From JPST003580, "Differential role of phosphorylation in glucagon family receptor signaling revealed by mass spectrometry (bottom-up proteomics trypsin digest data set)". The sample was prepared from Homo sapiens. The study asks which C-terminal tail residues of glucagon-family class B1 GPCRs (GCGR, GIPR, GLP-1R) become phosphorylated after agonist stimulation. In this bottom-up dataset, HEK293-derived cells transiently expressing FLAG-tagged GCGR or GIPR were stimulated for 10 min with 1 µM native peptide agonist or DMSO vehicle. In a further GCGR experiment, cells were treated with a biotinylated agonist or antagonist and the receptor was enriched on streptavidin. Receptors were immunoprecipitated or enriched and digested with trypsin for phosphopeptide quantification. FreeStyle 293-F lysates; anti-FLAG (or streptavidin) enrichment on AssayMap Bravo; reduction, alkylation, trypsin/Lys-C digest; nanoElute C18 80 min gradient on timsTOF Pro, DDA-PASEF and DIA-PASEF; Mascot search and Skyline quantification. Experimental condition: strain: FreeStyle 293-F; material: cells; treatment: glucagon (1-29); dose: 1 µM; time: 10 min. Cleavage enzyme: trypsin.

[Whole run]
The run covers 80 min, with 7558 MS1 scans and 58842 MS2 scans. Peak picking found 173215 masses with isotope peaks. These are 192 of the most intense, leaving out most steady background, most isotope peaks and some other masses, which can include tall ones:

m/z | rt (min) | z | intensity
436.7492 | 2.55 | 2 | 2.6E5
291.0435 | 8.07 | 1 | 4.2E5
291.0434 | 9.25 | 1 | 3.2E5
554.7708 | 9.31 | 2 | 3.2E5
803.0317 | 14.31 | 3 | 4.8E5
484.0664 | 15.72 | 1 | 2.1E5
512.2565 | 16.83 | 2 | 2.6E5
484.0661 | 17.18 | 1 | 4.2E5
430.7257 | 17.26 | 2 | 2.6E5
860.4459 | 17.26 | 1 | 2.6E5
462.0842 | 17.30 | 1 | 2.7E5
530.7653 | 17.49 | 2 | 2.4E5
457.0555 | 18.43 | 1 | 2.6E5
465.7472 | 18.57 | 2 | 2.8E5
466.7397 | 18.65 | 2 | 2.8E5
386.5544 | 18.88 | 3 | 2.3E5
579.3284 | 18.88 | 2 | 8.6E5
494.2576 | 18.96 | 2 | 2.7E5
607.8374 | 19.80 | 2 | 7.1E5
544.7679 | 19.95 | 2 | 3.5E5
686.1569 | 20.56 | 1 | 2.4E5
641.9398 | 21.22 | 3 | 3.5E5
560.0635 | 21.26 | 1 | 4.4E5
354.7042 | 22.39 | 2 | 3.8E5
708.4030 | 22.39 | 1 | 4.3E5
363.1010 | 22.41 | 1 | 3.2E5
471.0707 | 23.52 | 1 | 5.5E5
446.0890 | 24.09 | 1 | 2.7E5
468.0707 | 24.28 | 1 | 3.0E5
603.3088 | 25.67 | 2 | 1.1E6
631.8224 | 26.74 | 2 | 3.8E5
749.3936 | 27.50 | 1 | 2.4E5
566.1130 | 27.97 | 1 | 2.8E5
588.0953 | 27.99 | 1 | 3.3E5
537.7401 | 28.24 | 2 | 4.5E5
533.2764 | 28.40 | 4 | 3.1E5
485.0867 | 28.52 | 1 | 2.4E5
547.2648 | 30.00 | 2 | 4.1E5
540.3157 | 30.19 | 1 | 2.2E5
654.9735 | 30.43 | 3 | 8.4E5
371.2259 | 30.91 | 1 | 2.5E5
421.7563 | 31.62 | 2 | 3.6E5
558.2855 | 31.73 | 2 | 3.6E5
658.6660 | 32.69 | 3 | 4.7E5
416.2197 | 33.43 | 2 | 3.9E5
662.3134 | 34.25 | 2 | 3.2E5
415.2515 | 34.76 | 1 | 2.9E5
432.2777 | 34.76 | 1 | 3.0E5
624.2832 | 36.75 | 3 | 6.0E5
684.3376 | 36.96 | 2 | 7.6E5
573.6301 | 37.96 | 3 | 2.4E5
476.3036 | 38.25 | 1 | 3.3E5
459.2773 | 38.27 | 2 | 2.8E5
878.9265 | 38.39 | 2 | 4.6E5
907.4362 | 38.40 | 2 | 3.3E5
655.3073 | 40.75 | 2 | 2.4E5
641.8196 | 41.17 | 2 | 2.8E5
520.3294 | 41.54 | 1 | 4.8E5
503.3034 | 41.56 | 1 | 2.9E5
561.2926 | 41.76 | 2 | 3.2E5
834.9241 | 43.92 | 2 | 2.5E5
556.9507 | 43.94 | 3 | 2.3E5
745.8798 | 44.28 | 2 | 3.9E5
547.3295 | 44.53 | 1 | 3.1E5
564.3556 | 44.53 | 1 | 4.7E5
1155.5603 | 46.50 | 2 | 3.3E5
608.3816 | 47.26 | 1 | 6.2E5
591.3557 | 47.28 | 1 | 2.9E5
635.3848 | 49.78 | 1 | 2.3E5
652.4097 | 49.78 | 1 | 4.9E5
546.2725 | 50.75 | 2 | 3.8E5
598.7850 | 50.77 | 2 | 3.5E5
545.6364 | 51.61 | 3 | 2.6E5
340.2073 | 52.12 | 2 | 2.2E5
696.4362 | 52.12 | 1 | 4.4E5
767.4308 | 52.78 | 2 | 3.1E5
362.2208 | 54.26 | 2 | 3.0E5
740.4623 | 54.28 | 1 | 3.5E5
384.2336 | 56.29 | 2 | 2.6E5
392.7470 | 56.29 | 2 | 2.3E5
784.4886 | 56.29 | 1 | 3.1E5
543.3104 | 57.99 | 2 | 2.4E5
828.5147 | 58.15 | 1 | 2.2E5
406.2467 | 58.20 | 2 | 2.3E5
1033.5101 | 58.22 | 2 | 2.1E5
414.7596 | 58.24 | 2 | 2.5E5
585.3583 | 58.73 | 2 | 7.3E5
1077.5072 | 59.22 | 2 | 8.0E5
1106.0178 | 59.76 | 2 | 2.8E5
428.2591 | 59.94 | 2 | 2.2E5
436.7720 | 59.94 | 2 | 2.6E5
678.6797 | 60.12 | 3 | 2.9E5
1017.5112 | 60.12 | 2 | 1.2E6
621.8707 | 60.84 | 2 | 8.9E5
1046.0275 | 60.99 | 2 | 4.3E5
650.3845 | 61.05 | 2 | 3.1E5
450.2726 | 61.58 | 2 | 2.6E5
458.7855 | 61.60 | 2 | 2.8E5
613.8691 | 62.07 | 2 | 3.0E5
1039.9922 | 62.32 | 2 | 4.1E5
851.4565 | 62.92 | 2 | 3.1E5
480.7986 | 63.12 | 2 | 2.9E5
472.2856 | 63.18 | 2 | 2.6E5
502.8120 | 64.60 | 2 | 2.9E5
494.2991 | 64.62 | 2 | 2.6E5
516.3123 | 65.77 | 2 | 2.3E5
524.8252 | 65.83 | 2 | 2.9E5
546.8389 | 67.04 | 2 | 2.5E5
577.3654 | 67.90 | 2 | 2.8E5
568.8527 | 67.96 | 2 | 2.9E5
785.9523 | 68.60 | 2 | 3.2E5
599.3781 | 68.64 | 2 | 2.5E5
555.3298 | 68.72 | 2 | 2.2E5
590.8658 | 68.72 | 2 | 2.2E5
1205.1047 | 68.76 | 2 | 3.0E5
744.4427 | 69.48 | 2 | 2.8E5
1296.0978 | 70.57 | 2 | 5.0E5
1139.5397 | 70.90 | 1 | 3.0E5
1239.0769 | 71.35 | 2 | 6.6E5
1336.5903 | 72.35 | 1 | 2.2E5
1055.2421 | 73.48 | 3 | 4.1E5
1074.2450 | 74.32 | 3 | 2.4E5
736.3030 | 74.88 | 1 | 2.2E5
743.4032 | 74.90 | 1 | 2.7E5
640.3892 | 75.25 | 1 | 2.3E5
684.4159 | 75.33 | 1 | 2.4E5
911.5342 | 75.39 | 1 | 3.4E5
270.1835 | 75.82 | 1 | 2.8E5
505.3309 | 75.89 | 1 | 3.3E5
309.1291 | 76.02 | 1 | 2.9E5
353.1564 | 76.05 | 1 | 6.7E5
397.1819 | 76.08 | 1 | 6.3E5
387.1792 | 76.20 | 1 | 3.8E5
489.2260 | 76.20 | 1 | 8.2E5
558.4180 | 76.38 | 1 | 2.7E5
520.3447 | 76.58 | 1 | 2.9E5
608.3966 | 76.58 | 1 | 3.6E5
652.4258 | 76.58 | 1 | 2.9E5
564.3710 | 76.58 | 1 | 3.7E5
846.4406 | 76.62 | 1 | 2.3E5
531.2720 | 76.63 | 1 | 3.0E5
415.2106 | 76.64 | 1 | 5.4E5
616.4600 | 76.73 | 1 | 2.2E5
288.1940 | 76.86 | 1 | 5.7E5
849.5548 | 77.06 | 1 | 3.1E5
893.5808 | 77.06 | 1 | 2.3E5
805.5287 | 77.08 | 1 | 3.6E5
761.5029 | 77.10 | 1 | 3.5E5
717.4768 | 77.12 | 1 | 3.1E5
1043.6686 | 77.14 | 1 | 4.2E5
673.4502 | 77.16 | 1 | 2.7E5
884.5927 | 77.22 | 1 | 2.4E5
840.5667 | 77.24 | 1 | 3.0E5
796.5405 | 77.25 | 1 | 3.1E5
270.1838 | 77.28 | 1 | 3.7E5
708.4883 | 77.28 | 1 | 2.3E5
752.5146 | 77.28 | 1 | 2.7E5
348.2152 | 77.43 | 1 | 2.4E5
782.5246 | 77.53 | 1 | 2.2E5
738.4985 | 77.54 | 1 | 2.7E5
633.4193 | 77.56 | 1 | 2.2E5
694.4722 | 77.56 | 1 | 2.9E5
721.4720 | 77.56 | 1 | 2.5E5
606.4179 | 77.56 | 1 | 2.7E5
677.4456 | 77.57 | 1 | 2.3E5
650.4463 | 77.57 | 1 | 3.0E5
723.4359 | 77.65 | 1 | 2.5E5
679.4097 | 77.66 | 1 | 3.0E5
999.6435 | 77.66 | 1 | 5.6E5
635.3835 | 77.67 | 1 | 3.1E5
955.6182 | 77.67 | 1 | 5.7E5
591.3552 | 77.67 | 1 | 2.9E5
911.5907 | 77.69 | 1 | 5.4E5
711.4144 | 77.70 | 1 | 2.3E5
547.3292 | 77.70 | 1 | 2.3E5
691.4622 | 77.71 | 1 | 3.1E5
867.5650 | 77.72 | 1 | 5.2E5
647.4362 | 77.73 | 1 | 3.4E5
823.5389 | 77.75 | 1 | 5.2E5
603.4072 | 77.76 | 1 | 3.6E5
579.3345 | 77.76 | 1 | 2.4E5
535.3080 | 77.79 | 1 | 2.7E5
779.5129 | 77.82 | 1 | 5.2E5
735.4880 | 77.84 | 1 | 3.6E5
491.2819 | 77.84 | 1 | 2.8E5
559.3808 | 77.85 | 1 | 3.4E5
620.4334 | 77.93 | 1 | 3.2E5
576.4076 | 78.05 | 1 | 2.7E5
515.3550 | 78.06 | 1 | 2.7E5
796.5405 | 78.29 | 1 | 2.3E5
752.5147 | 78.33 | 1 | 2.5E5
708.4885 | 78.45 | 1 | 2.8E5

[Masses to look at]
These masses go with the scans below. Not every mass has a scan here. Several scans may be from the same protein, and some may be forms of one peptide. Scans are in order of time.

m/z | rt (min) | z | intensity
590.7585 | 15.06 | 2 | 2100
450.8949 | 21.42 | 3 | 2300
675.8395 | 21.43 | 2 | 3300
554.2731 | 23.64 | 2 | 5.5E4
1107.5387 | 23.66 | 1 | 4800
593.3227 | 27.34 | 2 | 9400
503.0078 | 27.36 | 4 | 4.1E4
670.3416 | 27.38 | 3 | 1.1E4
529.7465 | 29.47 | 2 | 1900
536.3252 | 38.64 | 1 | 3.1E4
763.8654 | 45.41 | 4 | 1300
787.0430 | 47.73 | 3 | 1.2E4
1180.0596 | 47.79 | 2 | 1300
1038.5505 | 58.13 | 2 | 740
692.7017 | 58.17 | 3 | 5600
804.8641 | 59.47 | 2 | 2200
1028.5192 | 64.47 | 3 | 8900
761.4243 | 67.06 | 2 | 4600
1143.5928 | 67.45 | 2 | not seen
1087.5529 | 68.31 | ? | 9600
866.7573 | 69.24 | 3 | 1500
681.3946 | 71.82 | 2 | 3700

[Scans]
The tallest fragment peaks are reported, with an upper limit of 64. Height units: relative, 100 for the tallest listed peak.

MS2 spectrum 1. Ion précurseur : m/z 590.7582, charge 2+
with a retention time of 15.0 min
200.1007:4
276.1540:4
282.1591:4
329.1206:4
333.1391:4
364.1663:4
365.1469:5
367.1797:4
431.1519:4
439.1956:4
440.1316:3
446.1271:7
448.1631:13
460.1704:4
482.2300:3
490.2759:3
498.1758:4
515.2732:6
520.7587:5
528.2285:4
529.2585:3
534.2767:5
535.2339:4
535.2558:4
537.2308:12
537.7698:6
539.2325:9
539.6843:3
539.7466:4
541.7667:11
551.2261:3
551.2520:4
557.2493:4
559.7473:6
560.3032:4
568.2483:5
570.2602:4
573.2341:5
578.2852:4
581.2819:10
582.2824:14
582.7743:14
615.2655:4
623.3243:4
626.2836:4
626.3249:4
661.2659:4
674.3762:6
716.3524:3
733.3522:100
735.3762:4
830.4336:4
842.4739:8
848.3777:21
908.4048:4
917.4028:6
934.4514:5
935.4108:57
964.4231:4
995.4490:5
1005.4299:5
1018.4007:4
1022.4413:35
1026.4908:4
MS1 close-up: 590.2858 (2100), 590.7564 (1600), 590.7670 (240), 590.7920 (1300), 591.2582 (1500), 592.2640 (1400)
ID: [Carbamidomethyl]-TSSDPTC[Carbamidomethyl]VEK
Confidence in the match: very likely, 85%
Marked peaks: 276.1540 y2, 333.1391 b3, 367.1797 y6²⁺, 448.1631 b4, 535.2558 y4, 733.3522 y6, 848.3777 y7, 917.4028 y8-H2O, 935.4108 y8, 1022.4413 y9

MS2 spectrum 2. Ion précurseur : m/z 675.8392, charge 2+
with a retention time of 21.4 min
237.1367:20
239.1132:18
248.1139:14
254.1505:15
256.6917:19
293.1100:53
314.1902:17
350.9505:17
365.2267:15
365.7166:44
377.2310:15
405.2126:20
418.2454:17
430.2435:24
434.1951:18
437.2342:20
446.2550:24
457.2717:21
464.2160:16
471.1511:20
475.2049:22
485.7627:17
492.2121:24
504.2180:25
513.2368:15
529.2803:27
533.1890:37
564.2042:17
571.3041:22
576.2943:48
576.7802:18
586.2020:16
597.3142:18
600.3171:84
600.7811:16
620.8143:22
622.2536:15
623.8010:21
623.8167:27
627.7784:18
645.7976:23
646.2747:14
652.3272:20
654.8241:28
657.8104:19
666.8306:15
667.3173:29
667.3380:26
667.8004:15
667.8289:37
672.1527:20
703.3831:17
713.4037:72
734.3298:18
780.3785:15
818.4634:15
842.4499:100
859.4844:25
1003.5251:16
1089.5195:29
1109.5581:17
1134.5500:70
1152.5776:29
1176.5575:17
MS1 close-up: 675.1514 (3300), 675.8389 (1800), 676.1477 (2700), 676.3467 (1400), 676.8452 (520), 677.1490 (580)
ID: AQYEEIAQRSR
Confidence in the match: near certain, 99%
Marked peaks: 293.1100 internal YE, 365.7166 y6²⁺, 418.2454 y3, 430.2435 y7²⁺, 485.7627 y8-H2O²⁺, 492.2121 b4, 529.2803 y4-NH3, 576.2943 y9²⁺, 600.3171 y5-NH3, 666.8306 precursor-H2O²⁺, 667.3380 precursor-NH3²⁺, 713.4037 y6-NH3, 734.3298 b6, 842.4499 y7-NH3, 859.4844 y7, 1089.5195 b9, 1134.5500 y9-NH3, 1176.5575 b10

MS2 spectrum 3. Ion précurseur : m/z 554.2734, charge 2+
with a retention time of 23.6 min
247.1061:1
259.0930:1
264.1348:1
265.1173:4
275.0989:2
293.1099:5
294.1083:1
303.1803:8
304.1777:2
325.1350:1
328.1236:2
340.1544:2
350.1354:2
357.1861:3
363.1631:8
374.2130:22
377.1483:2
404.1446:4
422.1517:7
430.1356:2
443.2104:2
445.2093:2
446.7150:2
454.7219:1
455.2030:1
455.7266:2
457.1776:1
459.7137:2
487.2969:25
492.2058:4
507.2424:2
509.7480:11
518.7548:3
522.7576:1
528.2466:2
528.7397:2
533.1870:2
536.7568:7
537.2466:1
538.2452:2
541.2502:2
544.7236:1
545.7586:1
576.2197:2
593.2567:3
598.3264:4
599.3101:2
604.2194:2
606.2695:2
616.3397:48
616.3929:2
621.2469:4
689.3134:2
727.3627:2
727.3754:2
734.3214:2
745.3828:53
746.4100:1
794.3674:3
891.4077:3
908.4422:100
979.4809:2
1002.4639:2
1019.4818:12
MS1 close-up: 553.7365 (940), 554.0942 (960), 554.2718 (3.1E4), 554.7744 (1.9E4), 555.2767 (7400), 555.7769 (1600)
Against scan 2, this peptide measures about 243.13 Da lighter. Shared peaks include scan 2's b4 and b6. Moved by the same mass, divided by the ion's charge: that scan's y7 to 616.3397 (y5 here), y9²⁺ to 454.7219 (y7²⁺ here).
ID: AQYEEIAQR
Confidence in the match: near certain, 99%
Marked peaks: 259.0930 internal EE, 265.1173 internal YE-CO, 275.0989 internal YE-H2O, 293.1099 internal YE, 303.1803 y2, 357.1861 y3-NH3, 363.1631 b3, 374.2130 y3, 404.1446 internal YEE-H2O, 422.1517 internal YEE, 443.2104 internal EEIA, 454.7219 y7²⁺, 487.2969 y4, 492.2058 b4, 509.7480 y8-H2O²⁺, 518.7548 y8²⁺, 545.7586 precursor-NH3²⁺, 593.2567 a5, 598.3264 y5-H2O, 599.3101 y5-NH3, 604.2194 b5-NH3, 616.3397 y5, 621.2469 b5, 727.3754 y6-H2O, 734.3214 b6, 745.3828 y6, 891.4077 y7-NH3, 908.4422 y7, 1019.4818 y8-NH3

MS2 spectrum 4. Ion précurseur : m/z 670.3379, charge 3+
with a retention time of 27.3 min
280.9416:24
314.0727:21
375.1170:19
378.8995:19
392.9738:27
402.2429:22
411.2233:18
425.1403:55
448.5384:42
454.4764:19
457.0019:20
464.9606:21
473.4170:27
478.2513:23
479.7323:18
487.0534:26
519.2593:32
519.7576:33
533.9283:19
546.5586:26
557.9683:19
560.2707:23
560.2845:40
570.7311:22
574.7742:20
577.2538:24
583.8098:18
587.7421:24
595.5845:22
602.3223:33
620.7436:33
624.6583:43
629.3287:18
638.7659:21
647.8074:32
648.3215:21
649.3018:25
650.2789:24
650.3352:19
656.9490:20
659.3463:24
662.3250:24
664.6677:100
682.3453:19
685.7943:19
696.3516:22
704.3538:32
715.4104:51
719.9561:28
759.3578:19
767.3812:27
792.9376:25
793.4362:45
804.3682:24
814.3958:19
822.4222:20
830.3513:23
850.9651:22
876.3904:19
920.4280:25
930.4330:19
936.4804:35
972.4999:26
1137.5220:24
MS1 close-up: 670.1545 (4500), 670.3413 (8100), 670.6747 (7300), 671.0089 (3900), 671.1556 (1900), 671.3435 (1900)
ID: HGDDLRNTKQEIAEINR
Confidence in the match: very likely, 90%
Marked peaks: 402.2429 y3, 425.1403 b4, 478.2513 y8-NH3²⁺, 519.2593 b9²⁺, 519.7576 b9²⁺ M+1, 574.7742 b10-NH3²⁺, 602.3223 y5, 624.6583 y16³⁺, 647.8074 b11²⁺, 664.6677 precursor-NH3³⁺, 704.3538 b12²⁺, 715.4104 y6, 792.9376 y13²⁺, 793.4362 y13²⁺ M+1, 936.4804 y16²⁺, 972.4999 y8

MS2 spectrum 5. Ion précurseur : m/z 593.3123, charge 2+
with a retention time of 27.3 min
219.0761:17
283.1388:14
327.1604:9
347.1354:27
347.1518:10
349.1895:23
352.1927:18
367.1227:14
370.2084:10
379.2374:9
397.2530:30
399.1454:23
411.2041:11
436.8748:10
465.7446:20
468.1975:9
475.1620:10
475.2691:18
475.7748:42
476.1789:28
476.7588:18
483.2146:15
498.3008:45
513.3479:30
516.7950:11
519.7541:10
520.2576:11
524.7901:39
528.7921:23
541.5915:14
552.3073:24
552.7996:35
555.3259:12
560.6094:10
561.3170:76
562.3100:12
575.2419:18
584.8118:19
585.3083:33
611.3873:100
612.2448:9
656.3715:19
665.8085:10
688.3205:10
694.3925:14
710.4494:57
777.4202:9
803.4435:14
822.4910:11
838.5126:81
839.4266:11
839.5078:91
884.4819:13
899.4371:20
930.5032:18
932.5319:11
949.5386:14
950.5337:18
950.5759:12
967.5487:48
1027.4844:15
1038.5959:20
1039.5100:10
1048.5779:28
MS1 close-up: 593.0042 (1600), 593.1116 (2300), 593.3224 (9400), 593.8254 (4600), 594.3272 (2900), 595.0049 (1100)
ID: M[Oxidation]AQEVLTHLK
Confidence in the match: near certain, 99%
Marked peaks: 219.0761 b2, 283.1388 b3-CH4SO, 347.1354 b3, 352.1927 internal LTH, 397.2530 y3, 475.2691 y8-H2O²⁺, 475.7748 y8-NH3²⁺, 476.1789 b4, 498.3008 y4, 520.2576 b9²⁺, 561.3170 precursor-CH4SO²⁺, 575.2419 b5, 584.8118 precursor-NH3²⁺, 611.3873 y5, 688.3205 b6, 710.4494 y6, 839.5078 y7, 949.5386 y8-H2O, 950.5337 y8-NH3, 967.5487 y8, 1038.5959 y9, 1039.5100 b9

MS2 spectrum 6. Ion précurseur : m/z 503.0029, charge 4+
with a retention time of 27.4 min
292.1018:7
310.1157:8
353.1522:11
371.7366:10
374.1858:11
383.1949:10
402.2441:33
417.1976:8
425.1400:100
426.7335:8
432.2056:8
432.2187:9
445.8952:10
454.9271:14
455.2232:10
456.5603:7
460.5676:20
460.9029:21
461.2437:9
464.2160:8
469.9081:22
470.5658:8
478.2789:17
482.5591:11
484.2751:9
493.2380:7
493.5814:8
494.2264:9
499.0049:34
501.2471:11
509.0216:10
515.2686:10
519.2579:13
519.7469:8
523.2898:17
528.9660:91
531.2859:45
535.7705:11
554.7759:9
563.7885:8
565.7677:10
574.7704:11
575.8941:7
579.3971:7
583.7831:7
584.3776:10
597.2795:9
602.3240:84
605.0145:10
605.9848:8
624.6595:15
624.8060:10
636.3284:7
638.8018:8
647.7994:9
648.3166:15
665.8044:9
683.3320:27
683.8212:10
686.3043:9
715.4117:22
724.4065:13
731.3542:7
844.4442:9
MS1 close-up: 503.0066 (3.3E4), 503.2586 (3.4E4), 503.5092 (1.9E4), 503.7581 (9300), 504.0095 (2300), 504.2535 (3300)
Same neutral mass as scan 4, in a different charge state and at about the same time. The peaks in common include scan 4's b4, b9²⁺, b11²⁺, y3, y5, y6 and y16³⁺.
ID: HGDDLRNTKQEIAEINR
Confidence in the match: very likely, 90%
Marked peaks: 292.1018 b3-H2O, 310.1157 b3, 402.2441 y3, 425.1400 b4, 432.2056 b11³⁺, 469.9081 b12³⁺, 493.5814 b13³⁺, 519.2579 b9²⁺, 528.9660 y13³⁺, 531.2859 y4, 574.7704 b10-NH3²⁺, 602.3240 y5, 624.6595 y16³⁺, 638.8018 b11-H2O²⁺, 647.7994 b11²⁺, 715.4117 y6, 731.3542 b13-NH3²⁺, 844.4442 y7

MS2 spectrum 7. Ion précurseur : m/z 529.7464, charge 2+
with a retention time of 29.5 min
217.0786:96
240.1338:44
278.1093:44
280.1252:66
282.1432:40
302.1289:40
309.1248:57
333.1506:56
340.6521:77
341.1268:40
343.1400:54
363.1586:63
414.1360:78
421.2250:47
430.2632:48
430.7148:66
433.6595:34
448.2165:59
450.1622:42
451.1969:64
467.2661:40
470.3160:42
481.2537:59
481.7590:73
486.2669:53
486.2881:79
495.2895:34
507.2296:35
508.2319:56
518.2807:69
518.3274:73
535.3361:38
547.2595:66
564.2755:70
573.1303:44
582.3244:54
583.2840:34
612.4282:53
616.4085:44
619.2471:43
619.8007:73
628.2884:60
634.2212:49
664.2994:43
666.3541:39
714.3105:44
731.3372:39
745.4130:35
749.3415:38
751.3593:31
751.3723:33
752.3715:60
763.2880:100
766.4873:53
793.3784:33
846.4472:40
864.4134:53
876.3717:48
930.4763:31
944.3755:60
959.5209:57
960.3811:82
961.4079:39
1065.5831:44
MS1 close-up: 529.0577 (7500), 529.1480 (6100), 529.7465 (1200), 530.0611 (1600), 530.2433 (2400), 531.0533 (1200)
ID: unknown

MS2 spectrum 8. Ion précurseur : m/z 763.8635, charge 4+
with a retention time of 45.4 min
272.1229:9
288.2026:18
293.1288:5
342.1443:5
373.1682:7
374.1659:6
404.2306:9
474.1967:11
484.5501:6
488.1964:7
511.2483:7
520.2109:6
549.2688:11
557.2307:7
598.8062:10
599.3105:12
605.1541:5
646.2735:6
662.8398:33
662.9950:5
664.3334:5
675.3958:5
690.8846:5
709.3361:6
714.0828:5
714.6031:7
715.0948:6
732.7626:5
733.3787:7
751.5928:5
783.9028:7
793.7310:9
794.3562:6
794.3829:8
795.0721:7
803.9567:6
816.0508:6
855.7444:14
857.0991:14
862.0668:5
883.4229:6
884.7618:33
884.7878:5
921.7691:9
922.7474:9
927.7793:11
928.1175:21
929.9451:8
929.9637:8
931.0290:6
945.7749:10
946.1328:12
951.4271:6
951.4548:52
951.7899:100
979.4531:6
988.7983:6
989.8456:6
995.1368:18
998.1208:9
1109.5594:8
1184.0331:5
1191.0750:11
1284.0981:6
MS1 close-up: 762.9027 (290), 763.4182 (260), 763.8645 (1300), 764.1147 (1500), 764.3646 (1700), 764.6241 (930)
ID: AEAESWYQTKYEELQVTAGRHGDDLR
Confidence in the match: very likely, 90%
Marked peaks: 272.1229 b3, 288.2026 y2, 474.1967 internal AESW, 488.1964 b5, 549.2688 y10²⁺, 598.8062 y11²⁺, 599.3105 y11²⁺ M+1, 662.8398 y12²⁺, 662.9950 y17³⁺, 783.9028 y14²⁺, 793.7310 y20³⁺, 855.7444 y21³⁺, 884.7618 y22³⁺, 927.7793 y23³⁺, 928.1175 y23³⁺ M+1, 929.9637 y16²⁺, 951.4548 y24³⁺, 951.7899 y24³⁺ M+1, 979.4531 y9-NH3

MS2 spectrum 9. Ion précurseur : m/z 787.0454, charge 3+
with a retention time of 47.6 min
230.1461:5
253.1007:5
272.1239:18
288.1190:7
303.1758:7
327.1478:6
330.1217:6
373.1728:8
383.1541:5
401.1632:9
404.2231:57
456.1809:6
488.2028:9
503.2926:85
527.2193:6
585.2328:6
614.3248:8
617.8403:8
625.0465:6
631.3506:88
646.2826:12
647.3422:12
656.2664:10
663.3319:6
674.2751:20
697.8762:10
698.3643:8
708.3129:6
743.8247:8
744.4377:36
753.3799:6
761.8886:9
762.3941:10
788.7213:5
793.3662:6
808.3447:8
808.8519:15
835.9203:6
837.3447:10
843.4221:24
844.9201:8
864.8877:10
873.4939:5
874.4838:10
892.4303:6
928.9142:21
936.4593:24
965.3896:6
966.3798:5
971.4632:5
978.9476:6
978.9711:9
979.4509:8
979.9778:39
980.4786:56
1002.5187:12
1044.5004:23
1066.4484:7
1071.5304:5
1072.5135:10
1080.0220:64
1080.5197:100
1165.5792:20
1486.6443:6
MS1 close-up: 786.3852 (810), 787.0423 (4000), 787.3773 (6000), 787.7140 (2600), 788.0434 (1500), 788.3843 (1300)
ID: AEAESWYQTKYEELQVTAGR
Confidence in the match: near certain, 99%
Marked peaks: 272.1239 b3, 288.1190 internal AES, 303.1758 y3, 373.1728 a4, 383.1541 b4-H2O, 401.1632 b4, 404.2231 y4, 488.2028 b5, 503.2926 y5, 614.3248 y6-NH3, 631.3506 y6, 646.2826 a6, 647.3422 y11²⁺, 656.2664 b6-H2O, 674.2751 b6, 743.8247 b12²⁺, 744.4377 y7, 753.3799 y13-NH3²⁺, 761.8886 y13²⁺, 762.3941 y13²⁺ M+1, 808.3447 b13²⁺, 808.8519 b13²⁺ M+1, 837.3447 b7, 843.4221 y14²⁺, 864.8877 b14²⁺, 928.9142 b15²⁺, 936.4593 y15²⁺, 965.3896 b8, 971.4632 y16-NH3²⁺, 979.9778 y16²⁺, 980.4786 y16²⁺ M+1, 1002.5187 y9, 1044.5004 y17²⁺, 1066.4484 b9, 1080.0220 y18²⁺, 1080.5197 y18²⁺ M+1, 1165.5792 y10, 1486.6443 b12

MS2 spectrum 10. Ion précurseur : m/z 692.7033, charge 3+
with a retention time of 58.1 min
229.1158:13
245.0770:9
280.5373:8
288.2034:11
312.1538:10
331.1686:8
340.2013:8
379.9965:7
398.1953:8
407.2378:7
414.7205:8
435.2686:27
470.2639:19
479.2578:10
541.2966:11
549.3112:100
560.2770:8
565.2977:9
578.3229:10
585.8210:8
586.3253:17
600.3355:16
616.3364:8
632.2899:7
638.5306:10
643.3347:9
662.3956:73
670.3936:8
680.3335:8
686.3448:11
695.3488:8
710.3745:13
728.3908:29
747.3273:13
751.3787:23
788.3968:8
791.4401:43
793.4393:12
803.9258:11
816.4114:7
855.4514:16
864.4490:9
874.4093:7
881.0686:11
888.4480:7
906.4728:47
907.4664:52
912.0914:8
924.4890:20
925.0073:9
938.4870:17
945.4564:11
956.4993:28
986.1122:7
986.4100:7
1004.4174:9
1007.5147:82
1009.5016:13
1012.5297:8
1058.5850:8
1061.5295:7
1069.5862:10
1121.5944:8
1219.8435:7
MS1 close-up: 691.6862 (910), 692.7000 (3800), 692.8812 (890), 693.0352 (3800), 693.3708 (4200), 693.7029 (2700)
ID: VELQAKADTLTDEINFLR
Confidence in the match: near certain, 99%
Marked peaks: 229.1158 b2, 245.0770 internal DE, 288.2034 y2, 435.2686 y3, 470.2639 b4, 541.2966 b5, 549.3112 y4, 585.8210 b11²⁺, 643.3347 b12²⁺, 662.3956 y5, 695.3488 y12-H2O²⁺, 791.4401 y6, 803.9258 y14²⁺, 855.4514 b8, 888.4480 y7-H2O, 906.4728 y7, 924.4890 y16²⁺, 938.4870 b9-H2O, 956.4993 b9, 1007.5147 y8, 1069.5862 b10

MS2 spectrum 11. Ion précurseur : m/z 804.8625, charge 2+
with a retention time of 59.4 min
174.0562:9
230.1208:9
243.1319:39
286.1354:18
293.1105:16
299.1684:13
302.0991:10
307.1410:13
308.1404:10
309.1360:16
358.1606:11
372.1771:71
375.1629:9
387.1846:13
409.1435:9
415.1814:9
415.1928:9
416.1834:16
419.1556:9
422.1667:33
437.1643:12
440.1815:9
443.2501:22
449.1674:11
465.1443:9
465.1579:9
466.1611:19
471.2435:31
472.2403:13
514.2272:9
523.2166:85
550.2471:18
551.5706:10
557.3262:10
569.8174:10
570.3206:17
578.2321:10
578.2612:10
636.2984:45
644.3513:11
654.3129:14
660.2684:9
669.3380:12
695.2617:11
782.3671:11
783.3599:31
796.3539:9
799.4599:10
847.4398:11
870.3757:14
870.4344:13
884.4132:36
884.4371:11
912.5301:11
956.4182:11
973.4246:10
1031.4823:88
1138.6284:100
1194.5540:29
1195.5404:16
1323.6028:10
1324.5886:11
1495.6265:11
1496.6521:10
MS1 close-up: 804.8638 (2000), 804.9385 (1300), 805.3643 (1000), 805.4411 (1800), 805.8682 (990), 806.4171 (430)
ID: IGDEYFTFITDC[Carbamidomethyl]K
Confidence in the match: near certain, 99%
Marked peaks: 286.1354 b3, 302.0991 internal GDE, 307.1410 y2, 387.1846 a4, 415.1814 b4, 422.1667 y3, 440.1815 internal EYF, 465.1579 internal GDEY, 523.2166 y4, 550.2471 a5, 578.2321 b5, 636.2984 y5, 783.3599 y6, 796.3539 precursor-NH3²⁺, 884.4132 y7, 973.4246 b8, 1031.4823 y8, 1194.5540 y9, 1323.6028 y10, 1495.6265 y12

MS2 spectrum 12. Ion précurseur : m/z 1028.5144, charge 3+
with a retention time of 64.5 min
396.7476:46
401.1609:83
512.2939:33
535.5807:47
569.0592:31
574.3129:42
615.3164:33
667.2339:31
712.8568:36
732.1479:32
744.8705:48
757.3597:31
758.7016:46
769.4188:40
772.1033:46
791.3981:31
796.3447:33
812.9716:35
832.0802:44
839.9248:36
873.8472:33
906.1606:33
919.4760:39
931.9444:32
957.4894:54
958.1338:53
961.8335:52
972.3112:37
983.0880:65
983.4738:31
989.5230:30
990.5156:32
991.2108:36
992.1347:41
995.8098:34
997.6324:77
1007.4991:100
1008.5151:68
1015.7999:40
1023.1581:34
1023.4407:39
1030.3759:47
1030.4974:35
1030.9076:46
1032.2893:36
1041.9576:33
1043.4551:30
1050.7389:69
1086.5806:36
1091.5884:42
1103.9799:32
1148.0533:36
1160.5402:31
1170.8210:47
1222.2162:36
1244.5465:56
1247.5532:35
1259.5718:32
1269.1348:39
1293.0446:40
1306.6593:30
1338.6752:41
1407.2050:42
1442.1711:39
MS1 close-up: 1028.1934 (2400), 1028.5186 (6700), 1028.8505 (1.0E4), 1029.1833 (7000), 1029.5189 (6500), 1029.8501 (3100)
ID: DVDAAYMNKVELQAKADTLTDEINFLR
Confidence in the match: toss-up, 60%
Marked peaks: 401.1609 b4, 931.9444 b17²⁺, 989.5230 y8-H2O, 1007.4991 y8, 1030.4974 b19-NH3²⁺, 1306.6593 y22²⁺

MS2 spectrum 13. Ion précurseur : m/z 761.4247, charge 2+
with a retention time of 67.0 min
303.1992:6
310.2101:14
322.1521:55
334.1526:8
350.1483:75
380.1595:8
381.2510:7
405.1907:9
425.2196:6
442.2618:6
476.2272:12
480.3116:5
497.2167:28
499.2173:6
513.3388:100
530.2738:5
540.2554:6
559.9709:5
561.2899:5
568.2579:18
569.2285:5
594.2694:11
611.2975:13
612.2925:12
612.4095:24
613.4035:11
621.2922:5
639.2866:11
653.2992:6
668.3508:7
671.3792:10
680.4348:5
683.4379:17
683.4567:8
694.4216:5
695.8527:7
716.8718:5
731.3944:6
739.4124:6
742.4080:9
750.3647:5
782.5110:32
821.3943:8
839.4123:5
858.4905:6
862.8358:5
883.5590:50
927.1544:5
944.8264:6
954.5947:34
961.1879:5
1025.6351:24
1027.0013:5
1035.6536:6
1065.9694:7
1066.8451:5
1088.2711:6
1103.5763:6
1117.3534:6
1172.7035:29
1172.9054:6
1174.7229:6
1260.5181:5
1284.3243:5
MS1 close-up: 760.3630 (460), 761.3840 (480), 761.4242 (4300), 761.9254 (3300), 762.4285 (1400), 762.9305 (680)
ID: YWFAATVAVPLVGK
Confidence in the match: near certain, 99%
Marked peaks: 303.1992 y3, 310.2101 internal VPL, 322.1521 a2, 334.1526 internal WF, 350.1483 b2, 381.2510 internal AVPL, 405.1907 internal WFA, 476.2272 internal WFAA, 497.2167 b3, 513.3388 y5, 540.2554 a4, 568.2579 b4, 611.2975 a5, 612.4095 y6, 639.2866 b5, 671.3792 y13-NH3²⁺, 683.4379 y7, 782.5110 y8, 821.3943 b7-H2O, 839.4123 b7, 883.5590 y9, 954.5947 y10, 1025.6351 y11, 1172.7035 y12

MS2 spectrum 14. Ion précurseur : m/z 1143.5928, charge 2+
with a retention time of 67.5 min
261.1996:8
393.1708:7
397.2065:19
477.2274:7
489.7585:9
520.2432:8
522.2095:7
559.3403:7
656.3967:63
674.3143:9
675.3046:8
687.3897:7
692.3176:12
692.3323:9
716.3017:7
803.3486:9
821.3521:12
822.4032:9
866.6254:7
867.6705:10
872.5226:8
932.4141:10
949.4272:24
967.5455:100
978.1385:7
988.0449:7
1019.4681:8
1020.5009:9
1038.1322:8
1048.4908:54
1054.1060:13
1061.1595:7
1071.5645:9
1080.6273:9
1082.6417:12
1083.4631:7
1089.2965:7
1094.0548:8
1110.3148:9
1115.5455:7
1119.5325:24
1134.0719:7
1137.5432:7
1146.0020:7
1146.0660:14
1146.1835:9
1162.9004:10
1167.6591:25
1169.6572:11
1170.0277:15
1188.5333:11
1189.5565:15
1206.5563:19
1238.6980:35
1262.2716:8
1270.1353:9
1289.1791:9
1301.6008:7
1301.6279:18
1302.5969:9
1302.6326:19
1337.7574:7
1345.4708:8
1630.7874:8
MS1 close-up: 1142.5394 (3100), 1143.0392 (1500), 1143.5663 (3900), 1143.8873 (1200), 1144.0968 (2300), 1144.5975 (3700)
ID: [Carbamidomethyl]-GAIETYQEVASLPDVPADLLK
Confidence in the match: long shot, 30%
Marked peaks: 397.2065 internal PADL, 559.3403 y5, 656.3967 y6, 674.3143 b6-H2O, 692.3323 b6, 803.3486 b7-NH3, 932.4141 b8-NH3, 949.4272 b8, 967.5455 y9, 1020.5009 a9, 1048.4908 b9, 1080.6273 y10, 1119.5325 b10, 1167.6591 y11, 1188.5333 b11-H2O, 1206.5563 b11, 1238.6980 y12, 1301.6279 b12-H2O, 1302.6326 b12-NH3, 1337.7574 y13, 1630.7874 b15

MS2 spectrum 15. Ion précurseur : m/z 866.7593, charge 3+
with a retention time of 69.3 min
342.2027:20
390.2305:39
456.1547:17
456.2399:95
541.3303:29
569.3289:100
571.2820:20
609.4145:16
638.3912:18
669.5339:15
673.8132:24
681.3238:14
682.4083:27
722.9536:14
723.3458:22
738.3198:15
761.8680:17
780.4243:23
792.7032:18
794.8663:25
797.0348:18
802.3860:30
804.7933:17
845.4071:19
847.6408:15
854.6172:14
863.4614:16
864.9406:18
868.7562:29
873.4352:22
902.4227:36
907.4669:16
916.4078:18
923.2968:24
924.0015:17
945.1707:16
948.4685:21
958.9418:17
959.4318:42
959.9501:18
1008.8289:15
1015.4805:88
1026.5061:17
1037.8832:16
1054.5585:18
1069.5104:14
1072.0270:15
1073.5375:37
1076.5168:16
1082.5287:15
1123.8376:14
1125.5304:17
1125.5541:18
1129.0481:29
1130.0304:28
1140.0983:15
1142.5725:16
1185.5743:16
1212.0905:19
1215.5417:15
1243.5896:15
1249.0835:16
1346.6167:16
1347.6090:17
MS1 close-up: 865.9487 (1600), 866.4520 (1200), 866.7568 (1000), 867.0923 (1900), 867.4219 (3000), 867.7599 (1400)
ID: LDINLLDNVVNC[Carbamidomethyl]LYHGE[Carbamidomethyl]GAQQR
Confidence in the match: long shot, 30%
Not ruled out: LDINLLDNVVNC[Carbamidomethyl]LYH[Carbamidomethyl]GEGAQQR, long shot, 10%
The peaks do not settle the modification site.
Marked peaks under the best match: 342.2027 b3, 456.2399 b4, 569.3289 b5, 682.4083 b6, 780.4243 b7-NH3, 794.8663 y13²⁺, 802.3860 y7, 958.9418 y16²⁺, 1015.4805 y17²⁺, 1072.0270 y18²⁺, 1129.0481 y19²⁺, 1185.5743 y20²⁺

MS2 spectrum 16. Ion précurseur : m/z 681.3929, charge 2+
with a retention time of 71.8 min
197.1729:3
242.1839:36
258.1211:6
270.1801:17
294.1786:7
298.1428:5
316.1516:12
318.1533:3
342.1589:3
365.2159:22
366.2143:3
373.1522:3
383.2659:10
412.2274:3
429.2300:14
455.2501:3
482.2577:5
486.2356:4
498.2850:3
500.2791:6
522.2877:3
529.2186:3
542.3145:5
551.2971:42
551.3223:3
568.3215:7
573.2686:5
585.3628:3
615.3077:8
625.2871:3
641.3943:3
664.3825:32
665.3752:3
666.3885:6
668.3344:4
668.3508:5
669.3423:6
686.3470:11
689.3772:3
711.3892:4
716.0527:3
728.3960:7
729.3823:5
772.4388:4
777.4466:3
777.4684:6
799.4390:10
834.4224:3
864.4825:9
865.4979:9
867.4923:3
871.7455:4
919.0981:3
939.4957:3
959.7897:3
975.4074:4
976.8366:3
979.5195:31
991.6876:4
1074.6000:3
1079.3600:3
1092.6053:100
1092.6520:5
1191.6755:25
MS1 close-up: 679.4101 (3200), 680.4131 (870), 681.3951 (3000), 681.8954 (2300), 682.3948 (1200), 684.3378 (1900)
ID: [Carbamidomethyl]-LVLDSIIWAFK
Confidence in the match: likely, 80%
Marked peaks: 242.1839 a2, 258.1211 internal WA, 270.1801 b2, 294.1786 y2, 316.1516 internal LDS, 365.2159 y3, 383.2659 b3, 429.2300 internal LDSI, 498.2850 b4, 551.2971 y4, 664.3825 y5, 777.4684 y6, 864.4825 y7, 979.5195 y8, 1074.6000 y9-H2O, 1092.6053 y9, 1191.6755 y10

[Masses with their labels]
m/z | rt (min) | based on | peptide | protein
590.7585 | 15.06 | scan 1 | [Carbamidomethyl]-TSSDPTC[Carbamidomethyl]VEK | XPO1
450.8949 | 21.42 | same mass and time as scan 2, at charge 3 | AQYEEIAQRSR | KRT6A (or a close relative), a contaminant
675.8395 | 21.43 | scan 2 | AQYEEIAQRSR | KRT6A (or a close relative), a contaminant
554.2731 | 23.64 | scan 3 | AQYEEIAQR | KRT6A (or a close relative), a contaminant
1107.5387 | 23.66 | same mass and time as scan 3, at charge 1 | AQYEEIAQR | KRT6A (or a close relative), a contaminant
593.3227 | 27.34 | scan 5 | M[Oxidation]AQEVLTHLK | XPO1
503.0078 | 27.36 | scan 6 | HGDDLRNTKQEIAEINR | KRT6A (or a close relative), a contaminant
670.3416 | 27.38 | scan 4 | HGDDLRNTKQEIAEINR | KRT6A (or a close relative), a contaminant
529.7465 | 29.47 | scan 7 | not assigned | -
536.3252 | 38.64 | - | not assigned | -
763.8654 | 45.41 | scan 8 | AEAESWYQTKYEELQVTAGRHGDDLR | KRT6A (or a close relative), a contaminant
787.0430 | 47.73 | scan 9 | AEAESWYQTKYEELQVTAGR | KRT6A (or a close relative), a contaminant
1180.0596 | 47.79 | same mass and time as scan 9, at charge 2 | AEAESWYQTKYEELQVTAGR | KRT6A (or a close relative), a contaminant
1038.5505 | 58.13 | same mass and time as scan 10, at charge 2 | VELQAKADTLTDEINFLR | KRT6A (or a close relative), a contaminant
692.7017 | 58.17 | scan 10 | VELQAKADTLTDEINFLR | KRT6A (or a close relative), a contaminant
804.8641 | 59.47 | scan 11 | IGDEYFTFITDC[Carbamidomethyl]K | CCT3
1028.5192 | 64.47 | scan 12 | DVDAAYMNKVELQAKADTLTDEINFLR (uncertain) | KRT6A (or a close relative), a contaminant, if the peptide is right
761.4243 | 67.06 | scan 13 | YWFAATVAVPLVGK | DERL1
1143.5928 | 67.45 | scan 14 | [Carbamidomethyl]-GAIETYQEVASLPDVPADLLK (only a guess) | ASPH, if the peptide is right
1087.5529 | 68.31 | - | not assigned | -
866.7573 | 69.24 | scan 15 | LDINLLDNVVNC[Carbamidomethyl]LYHGE[Carbamidomethyl]GAQQR (only a guess) | XPO1, if the peptide is right
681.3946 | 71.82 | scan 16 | [Carbamidomethyl]-LVLDSIIWAFK (uncertain) | XPO1, if the peptide is right

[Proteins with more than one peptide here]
- Scans 1 and 5: 2 peptides of Exportin-1 (XPO1, O14980). These scans cover residues 45-54 and 113-122 of its 1071 residues. Scans 15 and 16 may belong here too.
- Scans 2, 3, 4, 6, 8, 9 and 10: 6 peptides of Keratin, type II cytoskeletal 6A (KRT6A, P02538), a common contaminant. These scans cover residues 282-299 and 339-386 of its 564 residues. Each could also come from a close relative. Scan 12 may belong here too.